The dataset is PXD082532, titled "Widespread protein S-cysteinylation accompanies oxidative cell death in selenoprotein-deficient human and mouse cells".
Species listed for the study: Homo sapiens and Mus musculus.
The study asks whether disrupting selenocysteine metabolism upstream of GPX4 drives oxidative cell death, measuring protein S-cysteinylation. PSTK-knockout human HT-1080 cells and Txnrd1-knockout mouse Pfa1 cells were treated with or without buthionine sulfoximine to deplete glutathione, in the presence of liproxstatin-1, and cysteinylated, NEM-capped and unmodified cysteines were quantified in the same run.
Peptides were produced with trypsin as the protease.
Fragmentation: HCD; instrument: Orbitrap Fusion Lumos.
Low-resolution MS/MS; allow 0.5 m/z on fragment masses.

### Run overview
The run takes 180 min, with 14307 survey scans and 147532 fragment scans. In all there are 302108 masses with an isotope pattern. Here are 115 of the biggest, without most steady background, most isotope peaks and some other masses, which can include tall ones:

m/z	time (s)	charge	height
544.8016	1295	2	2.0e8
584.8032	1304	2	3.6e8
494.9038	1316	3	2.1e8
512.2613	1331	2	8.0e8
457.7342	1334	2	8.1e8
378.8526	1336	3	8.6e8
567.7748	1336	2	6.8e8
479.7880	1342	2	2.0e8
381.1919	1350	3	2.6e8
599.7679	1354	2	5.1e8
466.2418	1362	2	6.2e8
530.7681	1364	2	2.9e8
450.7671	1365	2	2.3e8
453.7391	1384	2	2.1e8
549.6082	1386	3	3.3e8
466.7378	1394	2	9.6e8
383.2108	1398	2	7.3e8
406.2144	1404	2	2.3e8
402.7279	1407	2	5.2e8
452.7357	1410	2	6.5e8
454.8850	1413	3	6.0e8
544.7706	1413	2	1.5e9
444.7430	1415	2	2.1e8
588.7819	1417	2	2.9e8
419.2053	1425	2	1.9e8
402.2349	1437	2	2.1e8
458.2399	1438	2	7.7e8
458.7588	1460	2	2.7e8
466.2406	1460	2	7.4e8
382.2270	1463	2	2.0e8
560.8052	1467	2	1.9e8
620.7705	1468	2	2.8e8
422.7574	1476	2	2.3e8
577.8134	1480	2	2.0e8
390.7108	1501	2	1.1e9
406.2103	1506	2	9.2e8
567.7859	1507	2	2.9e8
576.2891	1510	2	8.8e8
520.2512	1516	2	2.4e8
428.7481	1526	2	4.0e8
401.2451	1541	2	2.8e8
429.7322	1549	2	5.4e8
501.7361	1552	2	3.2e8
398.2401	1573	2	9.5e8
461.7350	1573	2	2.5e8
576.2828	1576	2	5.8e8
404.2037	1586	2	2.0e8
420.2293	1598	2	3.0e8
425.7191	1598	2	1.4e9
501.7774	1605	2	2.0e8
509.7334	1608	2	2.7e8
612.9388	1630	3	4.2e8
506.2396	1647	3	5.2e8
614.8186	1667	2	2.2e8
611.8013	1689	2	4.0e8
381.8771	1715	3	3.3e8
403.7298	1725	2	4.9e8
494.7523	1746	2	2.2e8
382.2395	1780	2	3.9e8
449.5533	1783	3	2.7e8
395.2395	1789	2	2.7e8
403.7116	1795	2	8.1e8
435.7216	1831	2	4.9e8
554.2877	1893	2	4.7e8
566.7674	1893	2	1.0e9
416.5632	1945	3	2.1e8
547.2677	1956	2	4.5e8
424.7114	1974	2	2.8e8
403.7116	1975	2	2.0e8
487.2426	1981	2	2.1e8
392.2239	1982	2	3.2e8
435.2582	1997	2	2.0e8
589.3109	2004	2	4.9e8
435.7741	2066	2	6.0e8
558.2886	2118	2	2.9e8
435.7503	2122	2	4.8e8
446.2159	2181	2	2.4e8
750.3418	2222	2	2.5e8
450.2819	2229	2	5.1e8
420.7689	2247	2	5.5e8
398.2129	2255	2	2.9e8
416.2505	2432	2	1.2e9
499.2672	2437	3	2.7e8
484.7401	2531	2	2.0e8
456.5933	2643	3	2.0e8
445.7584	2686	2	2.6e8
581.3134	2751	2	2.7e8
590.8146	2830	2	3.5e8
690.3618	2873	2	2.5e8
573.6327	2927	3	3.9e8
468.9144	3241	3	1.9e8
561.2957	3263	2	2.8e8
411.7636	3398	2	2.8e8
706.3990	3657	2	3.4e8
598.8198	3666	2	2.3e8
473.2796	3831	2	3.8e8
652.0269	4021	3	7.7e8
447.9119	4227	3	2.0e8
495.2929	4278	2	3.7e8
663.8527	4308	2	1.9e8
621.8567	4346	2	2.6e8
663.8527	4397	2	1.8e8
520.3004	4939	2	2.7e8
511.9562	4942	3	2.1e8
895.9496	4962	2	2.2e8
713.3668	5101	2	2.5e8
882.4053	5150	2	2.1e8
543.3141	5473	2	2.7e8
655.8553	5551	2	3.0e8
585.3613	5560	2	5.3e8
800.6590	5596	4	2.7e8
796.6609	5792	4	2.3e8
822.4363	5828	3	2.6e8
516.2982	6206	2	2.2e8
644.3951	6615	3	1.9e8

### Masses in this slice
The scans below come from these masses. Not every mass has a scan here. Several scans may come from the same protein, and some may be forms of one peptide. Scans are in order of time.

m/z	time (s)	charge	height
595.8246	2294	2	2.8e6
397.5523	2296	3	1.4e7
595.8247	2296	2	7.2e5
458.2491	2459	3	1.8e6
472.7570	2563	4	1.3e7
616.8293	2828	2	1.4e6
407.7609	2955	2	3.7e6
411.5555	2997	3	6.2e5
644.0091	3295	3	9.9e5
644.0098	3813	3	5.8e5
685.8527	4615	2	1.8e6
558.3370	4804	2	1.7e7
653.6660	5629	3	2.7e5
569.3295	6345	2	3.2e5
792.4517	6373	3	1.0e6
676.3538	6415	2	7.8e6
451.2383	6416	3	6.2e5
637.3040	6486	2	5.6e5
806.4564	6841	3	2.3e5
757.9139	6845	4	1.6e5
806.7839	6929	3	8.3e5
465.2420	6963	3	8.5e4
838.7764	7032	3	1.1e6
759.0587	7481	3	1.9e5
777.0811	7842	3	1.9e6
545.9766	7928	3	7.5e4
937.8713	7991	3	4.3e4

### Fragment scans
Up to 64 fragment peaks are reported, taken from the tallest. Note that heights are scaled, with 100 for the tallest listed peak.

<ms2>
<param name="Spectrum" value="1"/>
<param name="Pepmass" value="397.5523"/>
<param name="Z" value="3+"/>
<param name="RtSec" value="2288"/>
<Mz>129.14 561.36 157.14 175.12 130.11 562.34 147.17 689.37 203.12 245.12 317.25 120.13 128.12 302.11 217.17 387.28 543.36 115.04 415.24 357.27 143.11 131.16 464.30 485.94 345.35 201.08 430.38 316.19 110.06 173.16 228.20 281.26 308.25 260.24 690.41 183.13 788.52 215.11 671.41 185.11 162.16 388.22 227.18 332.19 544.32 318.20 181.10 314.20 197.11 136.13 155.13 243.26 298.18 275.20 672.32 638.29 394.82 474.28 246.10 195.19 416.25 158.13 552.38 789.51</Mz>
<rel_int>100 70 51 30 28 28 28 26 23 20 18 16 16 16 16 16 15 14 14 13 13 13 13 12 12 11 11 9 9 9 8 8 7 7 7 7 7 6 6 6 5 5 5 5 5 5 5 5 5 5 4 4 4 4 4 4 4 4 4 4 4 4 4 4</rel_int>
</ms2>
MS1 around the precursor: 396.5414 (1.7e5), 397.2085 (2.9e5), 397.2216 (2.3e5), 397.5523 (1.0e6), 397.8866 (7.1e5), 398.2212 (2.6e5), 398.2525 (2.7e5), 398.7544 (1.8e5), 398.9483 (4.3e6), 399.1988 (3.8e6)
Likeliest peptide: SDEAVKPFGLK
Match confidence: 99%
From: Fatty acid synthase (FASN, P49327, Homo sapiens)
Peak labels:
147.17  y1+
260.24  y2+
317.25  y3+
464.30  y4+
561.36  y5+
281.26  y5++
689.37  y6+
345.35  y6++
788.52  y7+
394.82  y7++
430.38  y8++
552.38  y10++
203.12  b2+
332.19  b3+
129.14  y1-H2O+
485.94  y9-H2O++
185.11  b2-H2O+
314.20  b3-H2O+
175.12  a2+
120.13  imm(F)
562.34  y5+ isotope
690.41  y6+ isotope
789.51  y7+ isotope

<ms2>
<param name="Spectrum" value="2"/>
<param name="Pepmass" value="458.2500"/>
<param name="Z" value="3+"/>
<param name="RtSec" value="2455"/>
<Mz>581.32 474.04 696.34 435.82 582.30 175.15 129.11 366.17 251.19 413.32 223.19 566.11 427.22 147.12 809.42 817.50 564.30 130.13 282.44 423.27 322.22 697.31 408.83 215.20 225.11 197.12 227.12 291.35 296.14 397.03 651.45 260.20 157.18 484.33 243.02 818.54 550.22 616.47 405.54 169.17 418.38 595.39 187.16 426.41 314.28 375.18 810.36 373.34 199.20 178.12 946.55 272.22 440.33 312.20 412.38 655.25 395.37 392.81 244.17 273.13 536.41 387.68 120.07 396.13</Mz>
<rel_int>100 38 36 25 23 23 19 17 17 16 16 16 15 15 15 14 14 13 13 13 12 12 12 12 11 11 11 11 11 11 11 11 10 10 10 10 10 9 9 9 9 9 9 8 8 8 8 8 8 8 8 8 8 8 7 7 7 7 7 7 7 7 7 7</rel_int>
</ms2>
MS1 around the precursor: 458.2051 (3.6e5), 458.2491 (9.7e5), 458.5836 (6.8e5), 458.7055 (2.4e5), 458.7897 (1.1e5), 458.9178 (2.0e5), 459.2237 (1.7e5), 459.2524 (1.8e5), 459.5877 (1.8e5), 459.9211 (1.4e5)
Likeliest peptide: [+42.0106]-VTAIHIDPATHR
Match confidence: 85%
Alternatives: none of these - 15%
From: Fatty acid synthase (FASN, P49327, Homo sapiens)
Peak labels:
175.15  y1+
312.20  y2+
413.32  y3+
484.33  y4+
581.32  y5+
291.35  y5++
696.34  y6+
809.42  y7+
946.55  y8+
474.04  y8++
566.11  y10++
616.47  y11++
314.28  b3+
427.22  b4+
564.30  b5+
225.11  b2-H2O+
296.14  b3-H2O+
387.68  b7-H2O++
215.20  a2+
536.41  a5+
582.30  y5+ isotope
697.31  y6+ isotope
810.36  y7+ isotope

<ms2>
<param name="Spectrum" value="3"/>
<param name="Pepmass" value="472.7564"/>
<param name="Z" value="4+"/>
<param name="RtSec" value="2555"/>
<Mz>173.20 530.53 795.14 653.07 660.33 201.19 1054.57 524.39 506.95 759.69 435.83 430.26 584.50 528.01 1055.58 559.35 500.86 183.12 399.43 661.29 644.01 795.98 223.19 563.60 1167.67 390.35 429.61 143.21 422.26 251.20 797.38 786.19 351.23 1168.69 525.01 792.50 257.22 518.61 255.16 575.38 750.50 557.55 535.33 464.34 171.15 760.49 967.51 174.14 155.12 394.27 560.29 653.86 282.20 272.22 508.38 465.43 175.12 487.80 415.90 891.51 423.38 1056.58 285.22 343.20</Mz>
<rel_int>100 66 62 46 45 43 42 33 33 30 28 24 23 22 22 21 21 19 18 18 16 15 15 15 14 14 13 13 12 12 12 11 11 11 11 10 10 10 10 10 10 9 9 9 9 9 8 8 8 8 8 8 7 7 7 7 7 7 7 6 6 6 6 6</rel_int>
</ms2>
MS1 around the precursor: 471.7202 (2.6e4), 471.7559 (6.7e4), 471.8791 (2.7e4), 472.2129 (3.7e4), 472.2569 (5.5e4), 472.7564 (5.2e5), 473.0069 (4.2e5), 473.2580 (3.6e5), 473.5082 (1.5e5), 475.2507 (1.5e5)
Likeliest peptide: VTVAGGVHISGLHTESAPR
Match confidence: 99%
From: Fatty acid synthase (FASN, P49327, Homo sapiens)
Peak labels:
343.20  y3+
430.26  y4+
559.35  y5+
660.33  y6+
797.38  y7+
399.43  y7++
967.51  y9+
1054.57  y10+
528.01  y10++
1167.67  y11+
653.07  y12++
435.83  y12+++
487.80  y14+++
759.69  y15++
506.95  y15+++
795.14  y16++
530.53  y16+++
563.60  y17+++
201.19  b2+
255.16  y2-NH3+
575.38  y11-H2O++
644.01  y12-H2O++
750.50  y15-H2O++
183.12  b2-H2O+
282.20  b3-H2O+
173.20  a2+
584.50  y11++ or b7+
560.29  y5+ isotope
661.29  y6+ isotope
1055.58  y10+ isotope
1168.69  y11+ isotope

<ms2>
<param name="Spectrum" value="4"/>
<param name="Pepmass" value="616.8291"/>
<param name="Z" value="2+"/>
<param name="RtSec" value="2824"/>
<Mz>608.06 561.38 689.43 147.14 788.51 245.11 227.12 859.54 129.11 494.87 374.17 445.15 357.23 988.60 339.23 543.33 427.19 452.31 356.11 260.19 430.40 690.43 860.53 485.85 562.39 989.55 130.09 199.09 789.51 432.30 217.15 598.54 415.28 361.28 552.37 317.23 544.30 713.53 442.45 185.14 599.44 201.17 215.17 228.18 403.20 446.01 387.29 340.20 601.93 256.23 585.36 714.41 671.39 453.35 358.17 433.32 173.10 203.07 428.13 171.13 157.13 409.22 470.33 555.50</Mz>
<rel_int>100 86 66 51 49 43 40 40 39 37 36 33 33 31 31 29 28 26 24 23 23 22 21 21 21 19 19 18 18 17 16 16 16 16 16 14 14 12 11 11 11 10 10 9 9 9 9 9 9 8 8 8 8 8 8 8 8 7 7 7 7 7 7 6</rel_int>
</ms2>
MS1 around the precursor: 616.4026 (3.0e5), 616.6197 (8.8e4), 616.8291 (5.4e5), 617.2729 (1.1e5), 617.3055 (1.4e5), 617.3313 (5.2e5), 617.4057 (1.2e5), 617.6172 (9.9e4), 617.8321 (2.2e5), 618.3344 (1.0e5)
Relative to scan 1, this peptide measures about 42.01 Da heavier. Recurring here: scan 1's y1+, y2+, y3+, y5+, y6+, y7+, y8++ and y10++. Shifted by that mass: that scan's b2+ to 245.11, b3+ to 374.17.
Likeliest peptide: [+42.0106]-SDEAVKPFGLK
Match confidence: 70%
Alternatives: none of these - 30%
From: Fatty acid synthase (FASN, P49327, Homo sapiens), if the peptide is right
Peak labels:
147.14  y1+
260.19  y2+
317.23  y3+
561.38  y5+
689.43  y6+
788.51  y7+
859.54  y8+
430.40  y8++
988.60  y9+
494.87  y9++
552.37  y10++
245.11  b2+
374.17  b3+
445.15  b4+
129.11  y1-H2O+
671.39  y6-H2O+
227.12  b2-H2O+
356.11  b3-H2O+
427.19  b4-H2O+
217.15  a2+
543.33  y5-H2O+ or y10-H2O++
608.06  precursor-H2O++
446.01  b4+ isotope
562.39  y5+ isotope
690.43  y6+ isotope
789.51  y7+ isotope
860.53  y8+ isotope
989.55  y9+ isotope

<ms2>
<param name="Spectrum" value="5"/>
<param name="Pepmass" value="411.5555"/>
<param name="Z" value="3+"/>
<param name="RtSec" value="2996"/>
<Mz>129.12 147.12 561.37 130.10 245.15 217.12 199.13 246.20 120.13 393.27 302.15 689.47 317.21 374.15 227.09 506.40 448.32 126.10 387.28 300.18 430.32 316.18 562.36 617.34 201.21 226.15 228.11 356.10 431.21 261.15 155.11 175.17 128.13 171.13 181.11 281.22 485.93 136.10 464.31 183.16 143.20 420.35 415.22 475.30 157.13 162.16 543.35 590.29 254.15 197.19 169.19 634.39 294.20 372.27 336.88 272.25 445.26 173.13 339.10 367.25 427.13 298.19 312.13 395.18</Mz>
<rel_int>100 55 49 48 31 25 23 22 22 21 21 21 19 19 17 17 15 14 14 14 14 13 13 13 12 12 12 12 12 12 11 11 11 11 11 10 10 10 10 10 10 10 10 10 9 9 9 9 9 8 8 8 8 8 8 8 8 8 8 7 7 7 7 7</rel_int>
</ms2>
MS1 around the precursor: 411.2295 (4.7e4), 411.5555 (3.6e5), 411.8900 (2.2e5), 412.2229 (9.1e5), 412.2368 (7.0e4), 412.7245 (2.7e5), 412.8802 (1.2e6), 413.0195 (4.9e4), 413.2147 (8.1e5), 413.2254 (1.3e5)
Relative to scan 1, the neutral mass is about 42.01 Da heavier. The peaks in common include that scan's y1+, y3+, y4+, y5+, y5++, y6+ and y8++. Moved by the same mass: scan 1's b2+ to 245.15, b3+ to 374.15.
Likeliest peptide: [+42.0106]-SDEAVKPFGLK
Match confidence: 65%
Alternatives: none of these - 35%
From: Fatty acid synthase (FASN, P49327, Homo sapiens), if the peptide is right
Peak labels:
147.12  y1+
317.21  y3+
464.31  y4+
561.37  y5+
281.22  y5++
689.47  y6+
430.32  y8++
245.15  b2+
374.15  b3+
445.26  b4+
129.12  y1-H2O+
300.18  y3-NH3+
272.25  y5-H2O++
227.09  b2-H2O+
356.10  b3-H2O+
427.13  b4-H2O+
217.12  a2+
120.13  imm(F)
562.36  y5+ isotope

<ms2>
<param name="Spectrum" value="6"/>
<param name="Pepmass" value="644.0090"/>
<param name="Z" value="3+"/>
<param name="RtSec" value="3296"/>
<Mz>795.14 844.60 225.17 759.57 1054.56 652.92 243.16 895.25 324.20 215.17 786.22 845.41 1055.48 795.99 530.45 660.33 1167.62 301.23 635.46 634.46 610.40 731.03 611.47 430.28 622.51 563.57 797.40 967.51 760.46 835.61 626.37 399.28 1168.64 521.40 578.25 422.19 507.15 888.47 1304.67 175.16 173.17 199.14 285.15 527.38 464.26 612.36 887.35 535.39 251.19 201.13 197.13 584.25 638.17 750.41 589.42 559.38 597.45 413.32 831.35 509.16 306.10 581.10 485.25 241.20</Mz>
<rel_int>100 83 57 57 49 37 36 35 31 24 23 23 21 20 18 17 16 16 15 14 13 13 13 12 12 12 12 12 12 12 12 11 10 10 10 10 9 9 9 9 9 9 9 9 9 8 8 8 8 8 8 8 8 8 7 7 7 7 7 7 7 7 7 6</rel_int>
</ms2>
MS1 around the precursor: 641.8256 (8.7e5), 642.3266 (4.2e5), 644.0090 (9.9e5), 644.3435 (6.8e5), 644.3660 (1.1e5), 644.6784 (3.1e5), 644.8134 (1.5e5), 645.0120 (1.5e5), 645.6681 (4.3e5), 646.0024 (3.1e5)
Compared with scan 3, this peptide measures about 42.01 Da heavier. Shared peaks include scan 3's y7++, y9+, y10+, y11+, y12++, y15++, y16++ and y17+++. Moved by the same mass: that scan's b2+ to 243.16.
Likeliest peptide: [+42.0106]-VTVAGGVHISGLHTESAPR
Match confidence: 85%
Alternatives: none of these - 15%
From: Fatty acid synthase (FASN, P49327, Homo sapiens)
Peak labels:
175.16  y1+
430.28  y4+
559.38  y5+
660.33  y6+
797.40  y7+
399.28  y7++
967.51  y9+
1054.56  y10+
1167.62  y11+
584.25  y11++
1304.67  y12+
652.92  y12++
731.03  y14++
759.57  y15++
795.14  y16++
844.60  y17++
563.57  y17+++
895.25  y18++
243.16  b2+
527.38  b6+
626.37  b7+
750.41  y15-H2O++
835.61  y17-H2O++
225.17  b2-H2O+
324.20  b3-H2O+
509.16  b6-H2O+
215.17  a2+
638.17  precursor-H2O+++
1055.48  y10+ isotope
1168.64  y11+ isotope

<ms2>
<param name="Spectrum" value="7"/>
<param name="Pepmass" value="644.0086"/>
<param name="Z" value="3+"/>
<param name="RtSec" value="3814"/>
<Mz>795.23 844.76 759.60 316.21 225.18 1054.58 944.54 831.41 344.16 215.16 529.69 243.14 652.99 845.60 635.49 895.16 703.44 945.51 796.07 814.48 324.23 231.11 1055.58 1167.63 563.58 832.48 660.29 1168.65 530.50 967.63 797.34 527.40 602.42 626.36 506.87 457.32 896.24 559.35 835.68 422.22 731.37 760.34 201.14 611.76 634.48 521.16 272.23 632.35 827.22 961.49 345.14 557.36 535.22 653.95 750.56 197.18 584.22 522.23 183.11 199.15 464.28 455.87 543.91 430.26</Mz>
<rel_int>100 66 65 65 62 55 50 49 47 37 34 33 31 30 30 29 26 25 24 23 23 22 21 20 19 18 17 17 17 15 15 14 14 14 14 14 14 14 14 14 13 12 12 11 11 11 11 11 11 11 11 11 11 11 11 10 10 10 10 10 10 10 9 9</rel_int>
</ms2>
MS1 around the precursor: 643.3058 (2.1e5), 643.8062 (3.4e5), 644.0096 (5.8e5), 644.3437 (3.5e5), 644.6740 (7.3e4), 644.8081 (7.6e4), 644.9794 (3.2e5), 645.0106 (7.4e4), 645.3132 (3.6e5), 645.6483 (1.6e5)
The same precursor as scan 6, but 9 min later. Shared peaks include scan 6's y11++, y12++, y14++, y15++, y16++, y17++, y17+++ and y18++.
Likeliest peptide: [+42.0106]-VTVAGGVHISGLHTESAPR
Match confidence: 85%
Alternatives: none of these - 15%
From: Fatty acid synthase (FASN, P49327, Homo sapiens)
Peak labels:
272.23  y2+
430.26  y4+
559.35  y5+
660.29  y6+
797.34  y7+
455.87  y8++
967.63  y9+
1054.58  y10+
1167.63  y11+
584.22  y11++
652.99  y12++
731.37  y14++
759.60  y15++
506.87  y15+++
795.23  y16++
844.76  y17++
563.58  y17+++
895.16  y18++
243.14  b2+
527.40  b6+
626.36  b7+
225.18  b2-H2O+
324.23  b3-H2O+
215.16  a2+
1055.58  y10+ isotope
1168.65  y11+ isotope

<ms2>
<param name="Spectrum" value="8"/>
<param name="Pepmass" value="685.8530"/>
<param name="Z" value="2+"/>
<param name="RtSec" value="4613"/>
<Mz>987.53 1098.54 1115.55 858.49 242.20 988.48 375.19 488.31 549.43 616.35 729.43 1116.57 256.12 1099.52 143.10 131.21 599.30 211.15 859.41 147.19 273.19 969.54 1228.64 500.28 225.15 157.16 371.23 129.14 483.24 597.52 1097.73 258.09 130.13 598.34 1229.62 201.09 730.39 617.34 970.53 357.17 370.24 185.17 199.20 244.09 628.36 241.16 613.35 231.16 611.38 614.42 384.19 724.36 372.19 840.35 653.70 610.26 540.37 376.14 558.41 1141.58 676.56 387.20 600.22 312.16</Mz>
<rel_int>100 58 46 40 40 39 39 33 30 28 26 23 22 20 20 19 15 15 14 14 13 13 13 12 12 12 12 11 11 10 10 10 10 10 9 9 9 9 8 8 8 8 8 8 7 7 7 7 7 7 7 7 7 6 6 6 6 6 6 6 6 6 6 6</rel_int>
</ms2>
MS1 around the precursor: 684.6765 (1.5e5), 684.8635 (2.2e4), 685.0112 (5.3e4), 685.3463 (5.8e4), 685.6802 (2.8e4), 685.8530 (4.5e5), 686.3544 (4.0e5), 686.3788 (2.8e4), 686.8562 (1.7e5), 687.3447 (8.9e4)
Likeliest peptide: AALQEELQLC[+125.0477]K
Match confidence: 99%
From: Fatty acid synthase (FASN, P49327, Homo sapiens)
Peak labels:
147.19  y1+
375.19  y2+
488.31  y3+
616.35  y4+
729.43  y5+
858.49  y6+
987.53  y7+
1115.55  y8+
558.41  y8++
1228.64  y9+
143.10  b2+
256.12  b3+
384.19  b4+
129.14  y1-H2O+
357.17  y2-H2O+
599.30  y4-NH3+
840.35  y6-H2O+
969.54  y7-H2O+
1098.54  y8-NH3+
549.43  y8-H2O++
376.14  y2+ isotope
600.22  y4-NH3+ isotope
617.34  y4+ isotope
730.39  y5+ isotope
859.41  y6+ isotope
988.48  y7+ isotope
1099.52  y8-NH3+ isotope
1116.57  y8+ isotope
1229.62  y9+ isotope

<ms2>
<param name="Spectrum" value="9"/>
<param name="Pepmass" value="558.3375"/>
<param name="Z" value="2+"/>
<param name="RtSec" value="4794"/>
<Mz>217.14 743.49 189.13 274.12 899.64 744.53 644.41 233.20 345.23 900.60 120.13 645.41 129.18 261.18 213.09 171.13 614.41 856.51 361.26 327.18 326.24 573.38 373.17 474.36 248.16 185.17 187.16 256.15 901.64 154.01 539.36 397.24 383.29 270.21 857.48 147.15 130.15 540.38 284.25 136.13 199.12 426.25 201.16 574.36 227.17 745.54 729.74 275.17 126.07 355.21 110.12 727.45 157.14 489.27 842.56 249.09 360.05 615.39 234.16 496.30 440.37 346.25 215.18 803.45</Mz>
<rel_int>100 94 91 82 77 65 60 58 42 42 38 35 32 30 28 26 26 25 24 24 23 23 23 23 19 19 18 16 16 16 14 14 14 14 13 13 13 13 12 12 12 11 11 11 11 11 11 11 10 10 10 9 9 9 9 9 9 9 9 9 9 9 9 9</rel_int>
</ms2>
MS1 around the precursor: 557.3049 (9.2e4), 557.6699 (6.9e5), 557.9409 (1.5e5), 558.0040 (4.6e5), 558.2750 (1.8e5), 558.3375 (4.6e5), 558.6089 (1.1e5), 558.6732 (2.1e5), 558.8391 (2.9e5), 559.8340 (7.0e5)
Likeliest peptide: SEGVVAVLLTK
Match confidence: 99%
From: Fatty acid synthase (FASN, P49327, Homo sapiens)
Peak labels:
147.15  y1+
248.16  y2+
361.26  y3+
474.36  y4+
573.38  y5+
644.41  y6+
743.49  y7+
842.56  y8+
899.64  y9+
217.14  b2+
274.12  b3+
373.17  b4+
129.18  y1-H2O+
199.12  b2-H2O+
256.15  b3-H2O+
355.21  b4-H2O+
189.13  a2+
345.23  a4+
727.45  a8+
574.36  y5+ isotope
900.60  y9+ isotope

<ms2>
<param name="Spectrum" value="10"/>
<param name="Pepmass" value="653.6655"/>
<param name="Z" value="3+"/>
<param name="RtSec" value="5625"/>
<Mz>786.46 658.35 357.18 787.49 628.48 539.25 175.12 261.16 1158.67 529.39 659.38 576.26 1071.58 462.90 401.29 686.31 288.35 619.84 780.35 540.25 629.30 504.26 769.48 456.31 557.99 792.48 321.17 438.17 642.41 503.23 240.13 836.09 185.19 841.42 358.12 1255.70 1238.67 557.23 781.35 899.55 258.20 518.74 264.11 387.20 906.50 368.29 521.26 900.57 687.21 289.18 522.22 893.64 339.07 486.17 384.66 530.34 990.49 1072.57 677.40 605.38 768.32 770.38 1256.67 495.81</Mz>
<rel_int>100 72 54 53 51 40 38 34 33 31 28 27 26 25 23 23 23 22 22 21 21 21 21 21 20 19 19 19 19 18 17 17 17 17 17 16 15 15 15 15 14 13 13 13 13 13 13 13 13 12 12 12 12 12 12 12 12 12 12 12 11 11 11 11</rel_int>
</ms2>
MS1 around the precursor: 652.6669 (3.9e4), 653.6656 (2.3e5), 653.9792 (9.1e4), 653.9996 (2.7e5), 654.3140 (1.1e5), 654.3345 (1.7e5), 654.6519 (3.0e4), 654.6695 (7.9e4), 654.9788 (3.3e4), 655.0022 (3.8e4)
Likeliest peptide: [+42.0106]-EQGVTFPSGDIQEQLIR
Match confidence: 25%
Alternatives: none of these - 75%
From: Fatty acid synthase (FASN, P49327, Homo sapiens), if the peptide is right
Peak labels:
175.12  y1+
288.35  y2+
401.29  y3+
529.39  y4+
658.35  y5+
786.46  y6+
899.55  y7+
1071.58  y9+
1158.67  y10+
1255.70  y11+
628.48  y11++
357.18  b3+
456.31  b4+
557.23  b5+
780.35  b14++
769.48  y6-NH3+
1238.67  y11-NH3+
438.17  b4-H2O+
539.25  b5-H2O+
686.31  b6-H2O+
642.41  b12-H2O++
358.12  b3+ isotope
530.34  y4+ isotope
659.38  y5+ isotope
687.21  b6-H2O+ isotope
770.38  y6-NH3+ isotope
787.49  y6+ isotope
1072.57  y9+ isotope
1256.67  y11+ isotope

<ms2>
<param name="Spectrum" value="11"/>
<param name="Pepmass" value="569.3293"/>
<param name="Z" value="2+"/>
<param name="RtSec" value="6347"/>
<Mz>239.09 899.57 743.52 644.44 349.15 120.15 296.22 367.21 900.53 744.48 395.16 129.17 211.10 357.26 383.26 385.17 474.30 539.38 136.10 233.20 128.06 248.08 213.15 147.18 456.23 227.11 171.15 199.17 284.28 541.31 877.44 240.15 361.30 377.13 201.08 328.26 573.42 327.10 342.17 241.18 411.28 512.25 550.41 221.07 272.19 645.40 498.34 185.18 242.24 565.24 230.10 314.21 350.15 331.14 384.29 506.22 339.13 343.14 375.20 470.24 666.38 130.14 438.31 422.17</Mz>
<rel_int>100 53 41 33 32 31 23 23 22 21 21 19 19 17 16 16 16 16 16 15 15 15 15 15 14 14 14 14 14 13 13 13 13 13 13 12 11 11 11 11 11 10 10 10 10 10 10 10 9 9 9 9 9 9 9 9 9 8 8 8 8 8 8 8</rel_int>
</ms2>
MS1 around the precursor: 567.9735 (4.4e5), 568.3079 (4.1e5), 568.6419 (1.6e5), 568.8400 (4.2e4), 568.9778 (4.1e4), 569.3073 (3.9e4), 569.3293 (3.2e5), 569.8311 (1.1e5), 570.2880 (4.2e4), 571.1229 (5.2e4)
Against scan 9, the neutral mass is about 21.98 Da heavier. The peaks in common include scan 9's y1+, y2+, y3+, y4+, y5+, y6+, y7+ and y9+. Moved by the same mass: scan 9's b2+ to 239.09, b3+ to 296.22, b4+ to 395.16.
Likeliest peptide: SEGVVAVLLTK, carrying a sodium ion in place of a proton (+21.982 Da) at an undetermined site
Match confidence: 90%
From: Fatty acid synthase (FASN, P49327, Homo sapiens)
Peak labels:
147.18  y1+
248.08  y2+
361.30  y3+
474.30  y4+
573.42  y5+
644.44  y6+
743.52  y7+
899.57  y9+
239.09  b2+
296.22  b3+
395.16  b4+
565.24  b6+
230.10  y2-H2O+
221.07  b2-H2O+
377.13  b4-H2O+
211.10  a2+
367.21  a4+
645.40  y6+ isotope
744.48  y7+ isotope
900.53  y9+ isotope

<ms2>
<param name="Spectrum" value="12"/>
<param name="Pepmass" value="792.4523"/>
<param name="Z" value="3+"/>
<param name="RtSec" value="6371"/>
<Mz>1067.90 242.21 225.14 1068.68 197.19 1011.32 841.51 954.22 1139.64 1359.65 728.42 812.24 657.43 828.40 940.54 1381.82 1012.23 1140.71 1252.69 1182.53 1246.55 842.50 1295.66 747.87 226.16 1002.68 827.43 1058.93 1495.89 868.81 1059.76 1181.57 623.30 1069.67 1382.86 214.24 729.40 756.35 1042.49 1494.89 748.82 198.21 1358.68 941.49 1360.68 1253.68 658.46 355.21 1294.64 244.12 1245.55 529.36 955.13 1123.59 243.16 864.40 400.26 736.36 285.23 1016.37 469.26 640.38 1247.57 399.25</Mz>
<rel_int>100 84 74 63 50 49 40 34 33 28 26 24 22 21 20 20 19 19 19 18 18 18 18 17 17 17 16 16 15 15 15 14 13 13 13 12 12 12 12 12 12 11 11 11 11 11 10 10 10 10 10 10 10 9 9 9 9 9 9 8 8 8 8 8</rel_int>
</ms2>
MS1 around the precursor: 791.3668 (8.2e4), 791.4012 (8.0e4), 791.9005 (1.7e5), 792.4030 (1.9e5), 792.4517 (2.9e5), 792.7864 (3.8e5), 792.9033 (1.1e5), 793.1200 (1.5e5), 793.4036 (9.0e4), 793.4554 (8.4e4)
Likeliest peptide: LQLNGNLQLELAQVLAQERPK
Match confidence: 99%
From: Fatty acid synthase (FASN, P49327, Homo sapiens)
Peak labels:
244.12  y2+
400.26  y3+
529.36  y4+
657.43  y5+
728.42  y6+
841.51  y7+
940.54  y8+
1068.68  y9+
1139.64  y10+
1252.69  y11+
1381.82  y12+
1494.89  y13+
747.87  y13++
812.24  y14++
868.81  y15++
954.22  y17++
1011.32  y18++
1067.90  y19++
242.21  b2+
355.21  b3+
469.26  b4+
640.38  b6+
1123.59  b10+
225.14  b2-NH3+
623.30  b6-NH3+
214.24  a2+
658.46  y5+ isotope
729.40  y6+ isotope
842.50  y7+ isotope
941.49  y8+ isotope
1069.67  y9+ isotope
1140.71  y10+ isotope
1253.68  y11+ isotope
1382.86  y12+ isotope

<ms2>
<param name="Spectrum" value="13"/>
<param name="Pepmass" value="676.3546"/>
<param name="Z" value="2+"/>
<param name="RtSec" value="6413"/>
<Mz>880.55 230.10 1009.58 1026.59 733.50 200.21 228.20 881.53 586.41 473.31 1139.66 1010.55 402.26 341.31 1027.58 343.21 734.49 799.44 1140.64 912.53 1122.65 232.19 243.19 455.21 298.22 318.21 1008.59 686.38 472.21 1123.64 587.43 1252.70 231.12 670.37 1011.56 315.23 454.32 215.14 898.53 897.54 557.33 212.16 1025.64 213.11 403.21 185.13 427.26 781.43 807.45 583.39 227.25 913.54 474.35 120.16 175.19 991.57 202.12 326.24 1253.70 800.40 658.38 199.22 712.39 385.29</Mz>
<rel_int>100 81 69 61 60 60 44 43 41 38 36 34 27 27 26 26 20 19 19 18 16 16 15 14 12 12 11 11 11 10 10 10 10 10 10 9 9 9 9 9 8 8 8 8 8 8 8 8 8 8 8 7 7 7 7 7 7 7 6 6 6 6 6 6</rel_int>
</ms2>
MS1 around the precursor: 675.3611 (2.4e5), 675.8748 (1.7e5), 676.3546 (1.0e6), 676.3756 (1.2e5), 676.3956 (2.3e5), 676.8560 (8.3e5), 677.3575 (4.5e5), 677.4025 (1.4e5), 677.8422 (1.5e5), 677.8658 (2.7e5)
Likeliest peptide: DNLEFFLAGIGR
Match confidence: 99%
From: Fatty acid synthase (FASN, P49327, Homo sapiens)
Peak labels:
175.19  y1+
232.19  y2+
402.26  y4+
473.31  y5+
586.41  y6+
733.50  y7+
880.55  y8+
1009.58  y9+
1122.65  y10+
230.10  b2+
343.21  b3+
472.21  b4+
215.14  y2-NH3+
385.29  y4-NH3+
991.57  y9-H2O+
212.16  b2-H2O+
326.24  b3-NH3+
454.32  b4-H2O+
455.21  b4-NH3+
202.12  a2+
315.23  a3+
120.16  imm(F)
403.21  y4+ isotope
474.35  y5+ isotope
587.43  y6+ isotope
734.49  y7+ isotope
881.53  y8+ isotope
1010.55  y9+ isotope
1123.64  y10+ isotope

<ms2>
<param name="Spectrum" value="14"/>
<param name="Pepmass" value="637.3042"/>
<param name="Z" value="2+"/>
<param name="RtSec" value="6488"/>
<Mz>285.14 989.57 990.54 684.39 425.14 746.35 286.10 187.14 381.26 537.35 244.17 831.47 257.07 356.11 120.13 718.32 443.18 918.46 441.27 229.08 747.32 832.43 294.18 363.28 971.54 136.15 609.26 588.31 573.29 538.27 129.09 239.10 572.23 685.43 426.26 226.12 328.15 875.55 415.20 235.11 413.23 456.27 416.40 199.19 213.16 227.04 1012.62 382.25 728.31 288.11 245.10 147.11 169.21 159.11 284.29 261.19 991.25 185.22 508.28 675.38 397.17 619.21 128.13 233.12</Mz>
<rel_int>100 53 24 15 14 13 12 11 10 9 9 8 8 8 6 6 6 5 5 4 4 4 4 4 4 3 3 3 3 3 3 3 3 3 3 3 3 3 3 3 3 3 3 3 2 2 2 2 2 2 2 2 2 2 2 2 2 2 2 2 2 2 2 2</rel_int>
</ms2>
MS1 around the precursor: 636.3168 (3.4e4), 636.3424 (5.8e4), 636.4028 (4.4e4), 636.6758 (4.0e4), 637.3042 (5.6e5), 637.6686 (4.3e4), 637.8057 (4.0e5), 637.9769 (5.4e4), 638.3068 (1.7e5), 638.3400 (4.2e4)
Likeliest peptide: FDASFFGVHPK + a sodium ion in place of a proton (+21.982 Da) (site open)
Match confidence: 90%
From: Fatty acid synthase (FASN, P49327, Homo sapiens)
Peak labels:
147.11  y1+
244.17  y2+
381.26  y3+
537.35  y5+
684.39  y6+
831.47  y7+
918.46  y8+
989.57  y9+
285.14  b2+
356.11  b3+
443.18  b4+
129.09  y1-H2O+
226.12  y2-H2O+
363.28  y3-H2O+
971.54  y9-H2O+
425.14  b4-H2O+
572.23  b5-H2O+
257.07  a2+
328.15  a3+
415.20  a4+
382.25  y3+ isotope
426.26  b4-H2O+ isotope
538.27  y5+ isotope
685.43  y6+ isotope
832.43  y7+ isotope
990.54  y9+ isotope

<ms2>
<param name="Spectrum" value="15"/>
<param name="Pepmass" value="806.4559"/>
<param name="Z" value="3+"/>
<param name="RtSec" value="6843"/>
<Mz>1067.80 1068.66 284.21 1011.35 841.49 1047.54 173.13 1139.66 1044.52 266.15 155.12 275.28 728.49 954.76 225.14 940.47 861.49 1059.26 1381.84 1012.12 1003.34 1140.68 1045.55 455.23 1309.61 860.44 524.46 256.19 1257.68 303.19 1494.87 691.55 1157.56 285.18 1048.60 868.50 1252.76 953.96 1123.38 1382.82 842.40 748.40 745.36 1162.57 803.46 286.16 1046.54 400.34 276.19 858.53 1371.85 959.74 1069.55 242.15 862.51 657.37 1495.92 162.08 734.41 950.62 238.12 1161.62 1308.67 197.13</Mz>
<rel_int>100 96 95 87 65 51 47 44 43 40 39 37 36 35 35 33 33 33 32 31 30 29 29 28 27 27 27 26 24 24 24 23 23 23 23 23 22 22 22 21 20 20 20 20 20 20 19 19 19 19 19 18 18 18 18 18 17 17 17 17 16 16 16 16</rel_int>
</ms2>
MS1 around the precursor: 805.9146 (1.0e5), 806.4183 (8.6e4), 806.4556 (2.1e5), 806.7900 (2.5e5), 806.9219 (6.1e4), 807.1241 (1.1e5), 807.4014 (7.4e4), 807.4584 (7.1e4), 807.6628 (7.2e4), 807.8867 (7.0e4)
Relative to scan 12, the neutral mass is about 42.01 Da heavier. Recurring here: that scan's y10+, y11+, y12+, y13+, y15++, y17++, y18++ and y19++. Shifted by that mass: scan 12's b2+ to 284.21.
Likeliest peptide: [+42.0106]-LQLNGNLQLELAQVLAQERPK
Match confidence: 70%
Alternatives: none of these - 30%
From: Fatty acid synthase (FASN, P49327, Homo sapiens), if the peptide is right
Peak labels:
400.34  y3+
657.37  y5+
728.49  y6+
841.49  y7+
940.47  y8+
1068.66  y9+
1139.66  y10+
1252.76  y11+
1381.84  y12+
691.55  y12++
1494.87  y13+
748.40  y13++
868.50  y15++
953.96  y17++
1011.35  y18++
1067.80  y19++
284.21  b2+
266.15  b2-H2O+
842.40  y7+ isotope
1069.55  y9+ isotope
1140.68  y10+ isotope
1382.82  y12+ isotope
1495.92  y13+ isotope

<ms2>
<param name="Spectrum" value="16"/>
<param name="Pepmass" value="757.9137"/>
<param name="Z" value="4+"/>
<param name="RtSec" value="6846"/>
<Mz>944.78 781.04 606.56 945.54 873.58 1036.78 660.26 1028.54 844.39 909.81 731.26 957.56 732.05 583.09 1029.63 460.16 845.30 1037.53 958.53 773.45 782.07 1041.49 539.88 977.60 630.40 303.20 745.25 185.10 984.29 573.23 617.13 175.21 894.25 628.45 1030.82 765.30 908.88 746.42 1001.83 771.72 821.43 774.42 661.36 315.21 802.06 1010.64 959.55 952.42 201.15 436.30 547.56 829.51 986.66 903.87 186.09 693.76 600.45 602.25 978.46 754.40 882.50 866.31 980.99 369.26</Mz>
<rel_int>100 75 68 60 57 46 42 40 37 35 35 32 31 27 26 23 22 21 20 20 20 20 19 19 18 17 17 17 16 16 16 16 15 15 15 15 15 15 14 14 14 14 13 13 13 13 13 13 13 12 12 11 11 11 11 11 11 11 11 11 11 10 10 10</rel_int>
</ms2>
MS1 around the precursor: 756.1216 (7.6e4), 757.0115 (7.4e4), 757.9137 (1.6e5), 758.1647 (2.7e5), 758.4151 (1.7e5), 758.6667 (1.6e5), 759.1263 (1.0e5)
Likeliest peptide: VRPGETLLIHSGSGGVGQAAIAIALSLGC[+125.0477]R
Match confidence: 99%
From: Fatty acid synthase (FASN, P49327, Homo sapiens)
Peak labels:
175.21  y1+
460.16  y3+
573.23  y4+
660.26  y5+
773.45  y6+
844.39  y7+
957.56  y8+
1028.54  y9+
731.26  b15++
781.04  b16++
873.58  b18++
908.88  b19++
606.56  b19+++
944.78  b20++
1036.78  b22++
661.36  y5+ isotope
845.30  y7+ isotope
958.53  y8+ isotope
1029.63  y9+ isotope

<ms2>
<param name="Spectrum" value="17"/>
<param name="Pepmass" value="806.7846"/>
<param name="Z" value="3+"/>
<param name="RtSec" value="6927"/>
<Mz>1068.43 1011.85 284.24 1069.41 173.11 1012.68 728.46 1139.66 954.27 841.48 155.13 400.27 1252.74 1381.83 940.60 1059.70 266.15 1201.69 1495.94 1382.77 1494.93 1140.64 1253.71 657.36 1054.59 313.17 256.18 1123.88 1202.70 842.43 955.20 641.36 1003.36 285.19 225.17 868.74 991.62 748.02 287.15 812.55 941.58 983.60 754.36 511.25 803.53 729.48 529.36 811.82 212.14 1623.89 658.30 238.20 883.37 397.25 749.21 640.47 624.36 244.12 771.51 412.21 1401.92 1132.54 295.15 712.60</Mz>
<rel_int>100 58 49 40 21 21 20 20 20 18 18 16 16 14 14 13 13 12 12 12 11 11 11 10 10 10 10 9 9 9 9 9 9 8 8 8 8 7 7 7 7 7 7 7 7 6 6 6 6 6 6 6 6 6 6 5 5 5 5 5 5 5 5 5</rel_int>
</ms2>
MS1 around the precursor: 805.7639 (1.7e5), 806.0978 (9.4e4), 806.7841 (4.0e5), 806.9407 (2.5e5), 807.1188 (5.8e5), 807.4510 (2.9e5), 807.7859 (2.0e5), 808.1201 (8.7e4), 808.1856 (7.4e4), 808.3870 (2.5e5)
Relative to scan 12, the neutral mass is about 43.00 Da heavier. Shared peaks include scan 12's y9+, y10+, y11+, y12+, y13+, y13++, y15++ and y17++.
Likeliest peptide: [+43.0058]-LQLNGNLQLELAQVLAQERPK
Match confidence: 85%
Alternatives: none of these - 15%
From: Fatty acid synthase (FASN, P49327, Homo sapiens)
Peak labels:
244.12  y2+
400.27  y3+
529.36  y4+
657.36  y5+
728.46  y6+
841.48  y7+
940.60  y8+
1068.43  y9+
1139.66  y10+
1252.74  y11+
1381.83  y12+
1494.93  y13+
748.02  y13++
868.74  y15++
954.27  y17++
511.25  y4-H2O+
729.48  y6+ isotope
842.43  y7+ isotope
941.58  y8+ isotope
1069.41  y9+ isotope
1140.64  y10+ isotope
1253.71  y11+ isotope
1382.77  y12+ isotope
1495.94  y13+ isotope

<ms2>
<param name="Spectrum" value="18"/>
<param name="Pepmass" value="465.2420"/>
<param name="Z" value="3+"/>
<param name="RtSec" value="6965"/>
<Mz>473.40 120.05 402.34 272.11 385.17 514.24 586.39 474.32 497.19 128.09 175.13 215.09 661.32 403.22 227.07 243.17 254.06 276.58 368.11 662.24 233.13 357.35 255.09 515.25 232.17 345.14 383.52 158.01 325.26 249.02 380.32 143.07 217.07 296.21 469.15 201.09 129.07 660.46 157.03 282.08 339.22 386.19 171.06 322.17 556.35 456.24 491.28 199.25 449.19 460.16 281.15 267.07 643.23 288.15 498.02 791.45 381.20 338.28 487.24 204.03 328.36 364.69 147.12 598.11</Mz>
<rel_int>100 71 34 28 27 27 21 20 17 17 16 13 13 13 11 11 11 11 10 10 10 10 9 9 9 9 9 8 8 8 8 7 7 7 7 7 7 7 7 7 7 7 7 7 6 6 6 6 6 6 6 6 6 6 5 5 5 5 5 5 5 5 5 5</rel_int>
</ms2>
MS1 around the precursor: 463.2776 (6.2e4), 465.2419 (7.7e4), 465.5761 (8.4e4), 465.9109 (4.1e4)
Compared with scan 13, the neutral mass is about 42.01 Da heavier. The peaks in common include scan 13's y1+, y2+, y4+, y5+ and y6+. Moved by the same mass: that scan's b2+ to 272.11, b3+ to 385.17, b4+ to 514.24.
Likeliest peptide: [+42.0106]-DNLEFFLAGIGR
Match confidence: 85%
Alternatives: none of these - 15%
From: Fatty acid synthase (FASN, P49327, Homo sapiens)
Peak labels:
175.13  y1+
232.17  y2+
345.14  y3+
402.34  y4+
473.40  y5+
586.39  y6+
158.01  b1+
272.11  b2+
385.17  b3+
514.24  b4+
661.32  b5+
456.24  y5-NH3+
254.06  b2-H2O+
368.11  b3-NH3+
497.19  b4-NH3+ or b8++
120.05  imm(F)
386.19  b3+ isotope
403.22  y4+ isotope
474.32  y5+ isotope
515.25  b4+ isotope

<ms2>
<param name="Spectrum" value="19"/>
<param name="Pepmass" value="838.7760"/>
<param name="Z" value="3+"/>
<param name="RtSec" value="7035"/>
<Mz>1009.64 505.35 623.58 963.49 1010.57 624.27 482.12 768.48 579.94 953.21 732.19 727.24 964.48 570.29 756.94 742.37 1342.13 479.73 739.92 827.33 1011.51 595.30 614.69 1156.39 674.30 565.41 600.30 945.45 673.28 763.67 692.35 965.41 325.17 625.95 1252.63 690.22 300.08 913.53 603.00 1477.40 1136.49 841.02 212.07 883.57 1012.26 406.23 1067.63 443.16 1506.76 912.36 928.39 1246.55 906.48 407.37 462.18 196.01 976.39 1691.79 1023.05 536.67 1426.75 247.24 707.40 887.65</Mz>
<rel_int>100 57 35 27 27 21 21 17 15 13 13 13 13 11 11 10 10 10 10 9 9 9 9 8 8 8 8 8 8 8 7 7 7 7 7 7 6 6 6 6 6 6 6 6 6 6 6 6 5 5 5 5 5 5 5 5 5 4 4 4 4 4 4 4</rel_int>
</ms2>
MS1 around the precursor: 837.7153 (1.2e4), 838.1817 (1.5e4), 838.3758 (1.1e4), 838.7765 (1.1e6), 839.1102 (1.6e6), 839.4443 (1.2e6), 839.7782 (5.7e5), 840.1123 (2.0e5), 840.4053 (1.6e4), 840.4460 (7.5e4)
Likeliest peptide: [+42.0106]-LHLSGIDANPNALFPPVEFPAPR
Match confidence: 35%
Alternatives: none of these - 65%
From: Fatty acid synthase (FASN, P49327, Homo sapiens), if the peptide is right
Peak labels:
912.36  y8+
1009.64  y9+
505.35  y9++
406.23  b3+
247.24  b4++
963.49  b9+
482.12  b9++
623.58  b12++
325.17  y3-H2O+
570.29  y5-NH3+
1252.63  y11-NH3+
945.45  b9-H2O+
614.69  b12-H2O++ or b12-NH3++
1010.57  y9+ isotope

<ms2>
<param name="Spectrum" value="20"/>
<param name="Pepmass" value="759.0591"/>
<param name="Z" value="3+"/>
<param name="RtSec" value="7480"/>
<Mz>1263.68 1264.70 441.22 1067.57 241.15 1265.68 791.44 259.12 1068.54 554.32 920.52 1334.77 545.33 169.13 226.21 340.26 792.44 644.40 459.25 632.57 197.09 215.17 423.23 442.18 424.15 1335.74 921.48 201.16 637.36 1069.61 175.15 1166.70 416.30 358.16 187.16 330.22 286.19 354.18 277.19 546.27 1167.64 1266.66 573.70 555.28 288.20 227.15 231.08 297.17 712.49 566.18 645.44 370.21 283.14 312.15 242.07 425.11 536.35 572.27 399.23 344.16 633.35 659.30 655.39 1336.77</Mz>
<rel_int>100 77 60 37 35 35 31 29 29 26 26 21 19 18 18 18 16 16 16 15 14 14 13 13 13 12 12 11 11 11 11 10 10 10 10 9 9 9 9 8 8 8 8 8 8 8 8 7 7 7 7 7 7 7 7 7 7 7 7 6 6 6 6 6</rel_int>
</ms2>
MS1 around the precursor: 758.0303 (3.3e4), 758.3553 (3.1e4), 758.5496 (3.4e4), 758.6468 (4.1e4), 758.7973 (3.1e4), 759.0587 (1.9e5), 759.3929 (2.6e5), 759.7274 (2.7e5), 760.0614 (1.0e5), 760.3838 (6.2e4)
Likeliest peptide: [+42.0106]-DTVTISGPQAPVFEFVEQLR
Match confidence: 90%
From: Fatty acid synthase (FASN, P49327, Homo sapiens)
Peak labels:
175.15  y1+
288.20  y2+
416.30  y3+
545.33  y4+
644.40  y5+
791.44  y6+
920.52  y7+
1067.57  y8+
1166.70  y9+
1263.68  y10+
632.57  y10++
1334.77  y11+
259.12  b2+
358.16  b3+
459.25  b4+
572.27  b5+
659.30  b6+
399.23  y3-NH3+
241.15  b2-H2O+
340.26  b3-H2O+
441.22  b4-H2O+
554.32  b5-H2O+
231.08  a2+
330.22  a3+
442.18  b4-H2O+ isotope
546.27  y4+ isotope
645.44  y5+ isotope
792.44  y6+ isotope
921.48  y7+ isotope
1068.54  y8+ isotope
1167.64  y9+ isotope
1264.70  y10+ isotope
1335.74  y11+ isotope

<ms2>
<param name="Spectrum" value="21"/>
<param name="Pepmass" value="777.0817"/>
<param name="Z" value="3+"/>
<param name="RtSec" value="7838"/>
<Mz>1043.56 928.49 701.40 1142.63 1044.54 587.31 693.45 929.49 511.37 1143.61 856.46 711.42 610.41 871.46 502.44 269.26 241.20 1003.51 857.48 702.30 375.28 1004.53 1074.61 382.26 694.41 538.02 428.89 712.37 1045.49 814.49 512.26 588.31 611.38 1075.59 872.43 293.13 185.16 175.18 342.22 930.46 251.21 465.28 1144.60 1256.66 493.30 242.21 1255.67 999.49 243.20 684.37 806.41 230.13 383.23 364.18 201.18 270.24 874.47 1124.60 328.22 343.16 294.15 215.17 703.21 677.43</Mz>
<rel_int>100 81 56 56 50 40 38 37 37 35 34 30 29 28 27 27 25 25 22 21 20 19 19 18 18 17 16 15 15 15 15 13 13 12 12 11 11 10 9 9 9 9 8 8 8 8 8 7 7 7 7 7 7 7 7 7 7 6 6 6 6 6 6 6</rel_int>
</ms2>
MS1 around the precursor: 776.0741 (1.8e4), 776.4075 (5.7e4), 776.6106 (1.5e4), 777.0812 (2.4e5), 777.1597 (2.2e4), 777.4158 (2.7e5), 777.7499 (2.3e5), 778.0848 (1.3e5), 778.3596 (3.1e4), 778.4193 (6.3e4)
Likeliest peptide: [+42.0106]-LLLEVTYEAIVDGGINPDSLR
Match confidence: 45%
Alternatives: none of these - 55%
From: Fatty acid synthase (FASN, P49327, Homo sapiens), if the peptide is right
Peak labels:
175.18  y1+
375.28  y3+
587.31  y5+
701.40  y6+
814.49  y7+
871.46  y8+
928.49  y9+
1043.56  y10+
1142.63  y11+
1255.67  y12+
269.26  b2+
382.26  b3+
511.37  b4+
610.41  b5+
711.42  b6+
874.47  b7+
1003.51  b8+
502.44  b8++
1074.61  b9+
538.02  b9++
684.37  y6-NH3+
1124.60  y11-H2O+
251.21  b2-H2O+
493.30  b4-H2O+
693.45  b6-H2O+
856.46  b7-H2O+
241.20  a2+
512.26  b4+ isotope
588.31  y5+ isotope
611.38  b5+ isotope
694.41  b6-H2O+ isotope
702.30  y6+ isotope
712.37  b6+ isotope
857.48  b7-H2O+ isotope
872.43  y8+ isotope
929.49  y9+ isotope
1004.53  b8+ isotope
1044.54  y10+ isotope
1075.59  b9+ isotope
1143.61  y11+ isotope

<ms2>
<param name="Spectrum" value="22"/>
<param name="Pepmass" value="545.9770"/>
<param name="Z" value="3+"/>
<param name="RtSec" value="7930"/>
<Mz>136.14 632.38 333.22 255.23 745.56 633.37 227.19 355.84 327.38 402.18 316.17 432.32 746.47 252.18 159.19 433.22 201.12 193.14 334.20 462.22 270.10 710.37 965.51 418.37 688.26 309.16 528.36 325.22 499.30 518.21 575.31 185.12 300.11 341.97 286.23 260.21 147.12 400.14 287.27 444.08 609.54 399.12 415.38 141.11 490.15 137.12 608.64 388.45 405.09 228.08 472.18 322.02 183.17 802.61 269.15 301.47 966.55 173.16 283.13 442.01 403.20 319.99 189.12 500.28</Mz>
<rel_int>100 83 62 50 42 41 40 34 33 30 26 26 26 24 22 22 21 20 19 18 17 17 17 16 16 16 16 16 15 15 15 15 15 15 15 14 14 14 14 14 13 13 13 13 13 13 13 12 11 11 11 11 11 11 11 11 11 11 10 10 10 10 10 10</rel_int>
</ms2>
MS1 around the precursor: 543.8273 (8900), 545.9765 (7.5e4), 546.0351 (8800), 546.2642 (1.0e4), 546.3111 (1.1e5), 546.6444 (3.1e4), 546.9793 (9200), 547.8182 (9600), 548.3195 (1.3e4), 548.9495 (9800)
Likeliest peptide: [+42.0106]-VLFPATGYLSIVWK
Match confidence: 90%
From: Fatty acid synthase (FASN, P49327, Homo sapiens)
Peak labels:
147.12  y1+
333.22  y2+
432.32  y3+
632.38  y5+
965.51  y8+
255.23  b2+
402.18  b3+
499.30  b4+
316.17  y2-NH3+
528.36  y4-NH3+
710.37  b7-H2O+
355.84  b7-H2O++
227.19  a2+
745.56  y6+ or b13++
136.14  imm(Y)
159.19  imm(W)
403.20  b3+ isotope
633.37  y5+ isotope
966.55  y8+ isotope

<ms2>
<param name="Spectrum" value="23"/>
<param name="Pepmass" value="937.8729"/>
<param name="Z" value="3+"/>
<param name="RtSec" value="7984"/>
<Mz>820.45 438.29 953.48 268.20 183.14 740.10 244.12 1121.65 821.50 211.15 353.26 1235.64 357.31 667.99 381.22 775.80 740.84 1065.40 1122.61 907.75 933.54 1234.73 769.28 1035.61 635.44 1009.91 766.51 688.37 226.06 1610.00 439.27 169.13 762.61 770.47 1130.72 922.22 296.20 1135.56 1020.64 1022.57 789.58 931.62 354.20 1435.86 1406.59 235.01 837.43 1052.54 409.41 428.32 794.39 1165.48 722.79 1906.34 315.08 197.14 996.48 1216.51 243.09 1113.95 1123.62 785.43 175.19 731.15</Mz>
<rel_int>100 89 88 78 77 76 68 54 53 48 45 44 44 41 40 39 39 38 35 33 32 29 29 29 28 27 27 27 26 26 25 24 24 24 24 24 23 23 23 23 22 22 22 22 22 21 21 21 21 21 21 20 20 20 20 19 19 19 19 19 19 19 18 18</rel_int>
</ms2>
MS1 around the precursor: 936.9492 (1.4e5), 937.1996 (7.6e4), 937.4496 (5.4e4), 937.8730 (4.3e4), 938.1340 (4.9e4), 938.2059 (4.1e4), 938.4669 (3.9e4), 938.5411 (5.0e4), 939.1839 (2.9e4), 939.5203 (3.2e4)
Likeliest peptide: [+26.0157]-ALGLGVEQLPVVFEDVVLHQATILPK
Match confidence: 40%
Alternatives: none of these - 60%
From: Fatty acid synthase (FASN, P49327, Homo sapiens), if the peptide is right
Peak labels:
244.12  y2+
357.31  y3+
770.47  y7+
907.75  y8+
1020.64  y9+
1610.00  y14+
1009.91  y18++
1216.51  y22++
211.15  b2+
268.20  b3+
381.22  b4+
438.29  b5+
794.39  b8+
740.10  b14++
731.15  b14-H2O++
183.14  a2+
353.26  a4+
766.51  a8+
953.48  y17++ or b18++
439.27  b5+ isotope

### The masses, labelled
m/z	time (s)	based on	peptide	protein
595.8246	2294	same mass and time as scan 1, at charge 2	SDEAVKPFGLK	FASN
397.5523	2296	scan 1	SDEAVKPFGLK	FASN
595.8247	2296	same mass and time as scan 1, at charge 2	SDEAVKPFGLK	FASN
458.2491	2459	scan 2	[+42.0106]-VTAIHIDPATHR	FASN
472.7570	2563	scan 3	VTVAGGVHISGLHTESAPR	FASN
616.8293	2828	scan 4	[+42.0106]-SDEAVKPFGLK (uncertain)	FASN, if the peptide is right
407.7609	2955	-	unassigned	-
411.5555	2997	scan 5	[+42.0106]-SDEAVKPFGLK (uncertain)	FASN, if the peptide is right
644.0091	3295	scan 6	[+42.0106]-VTVAGGVHISGLHTESAPR	FASN
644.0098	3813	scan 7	[+42.0106]-VTVAGGVHISGLHTESAPR	FASN
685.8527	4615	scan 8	AALQEELQLC[+125.0477]K	FASN
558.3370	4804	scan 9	SEGVVAVLLTK	FASN
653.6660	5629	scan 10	[+42.0106]-EQGVTFPSGDIQEQLIR (only a guess)	FASN, if the peptide is right
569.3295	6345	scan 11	SEGVVAVLLTK, carrying a sodium ion in place of a proton (+21.982 Da) at an undetermined site	FASN
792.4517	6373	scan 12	LQLNGNLQLELAQVLAQERPK	FASN
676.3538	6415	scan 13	DNLEFFLAGIGR	FASN
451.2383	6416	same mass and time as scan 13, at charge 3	DNLEFFLAGIGR	FASN
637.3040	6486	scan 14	FDASFFGVHPK with a sodium ion in place of a proton (+21.982 Da) (unlocalised)	FASN
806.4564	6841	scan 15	[+42.0106]-LQLNGNLQLELAQVLAQERPK (uncertain)	FASN, if the peptide is right
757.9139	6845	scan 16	VRPGETLLIHSGSGGVGQAAIAIALSLGC[+125.0477]R	FASN
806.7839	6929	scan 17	[+43.0058]-LQLNGNLQLELAQVLAQERPK	FASN
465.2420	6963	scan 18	[+42.0106]-DNLEFFLAGIGR	FASN
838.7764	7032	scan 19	[+42.0106]-LHLSGIDANPNALFPPVEFPAPR (only a guess)	FASN, if the peptide is right
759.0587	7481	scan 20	[+42.0106]-DTVTISGPQAPVFEFVEQLR	FASN
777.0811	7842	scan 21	[+42.0106]-LLLEVTYEAIVDGGINPDSLR (only a guess)	FASN, if the peptide is right
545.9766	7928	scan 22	[+42.0106]-VLFPATGYLSIVWK	FASN
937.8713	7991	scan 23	[+26.0157]-ALGLGVEQLPVVFEDVVLHQATILPK (only a guess)	FASN, if the peptide is right

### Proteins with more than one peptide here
- Scans 1, 2, 3, 6, 7, 8, 9, 11, 12, 13, 14, 16, 17, 18, 20 and 22: 11 peptides of Fatty acid synthase (FASN, P49327, Homo sapiens). These scans cover residues 60-70, 225-235, 523-533, 647-666, 791-802, 884-897, 1052-1063, 1086-1104, 1132-1142, 1188-1208 and 1665-1694 of its 2511 residues. Scans 4, 5, 10, 15, 19, 21 and 23 may belong here too.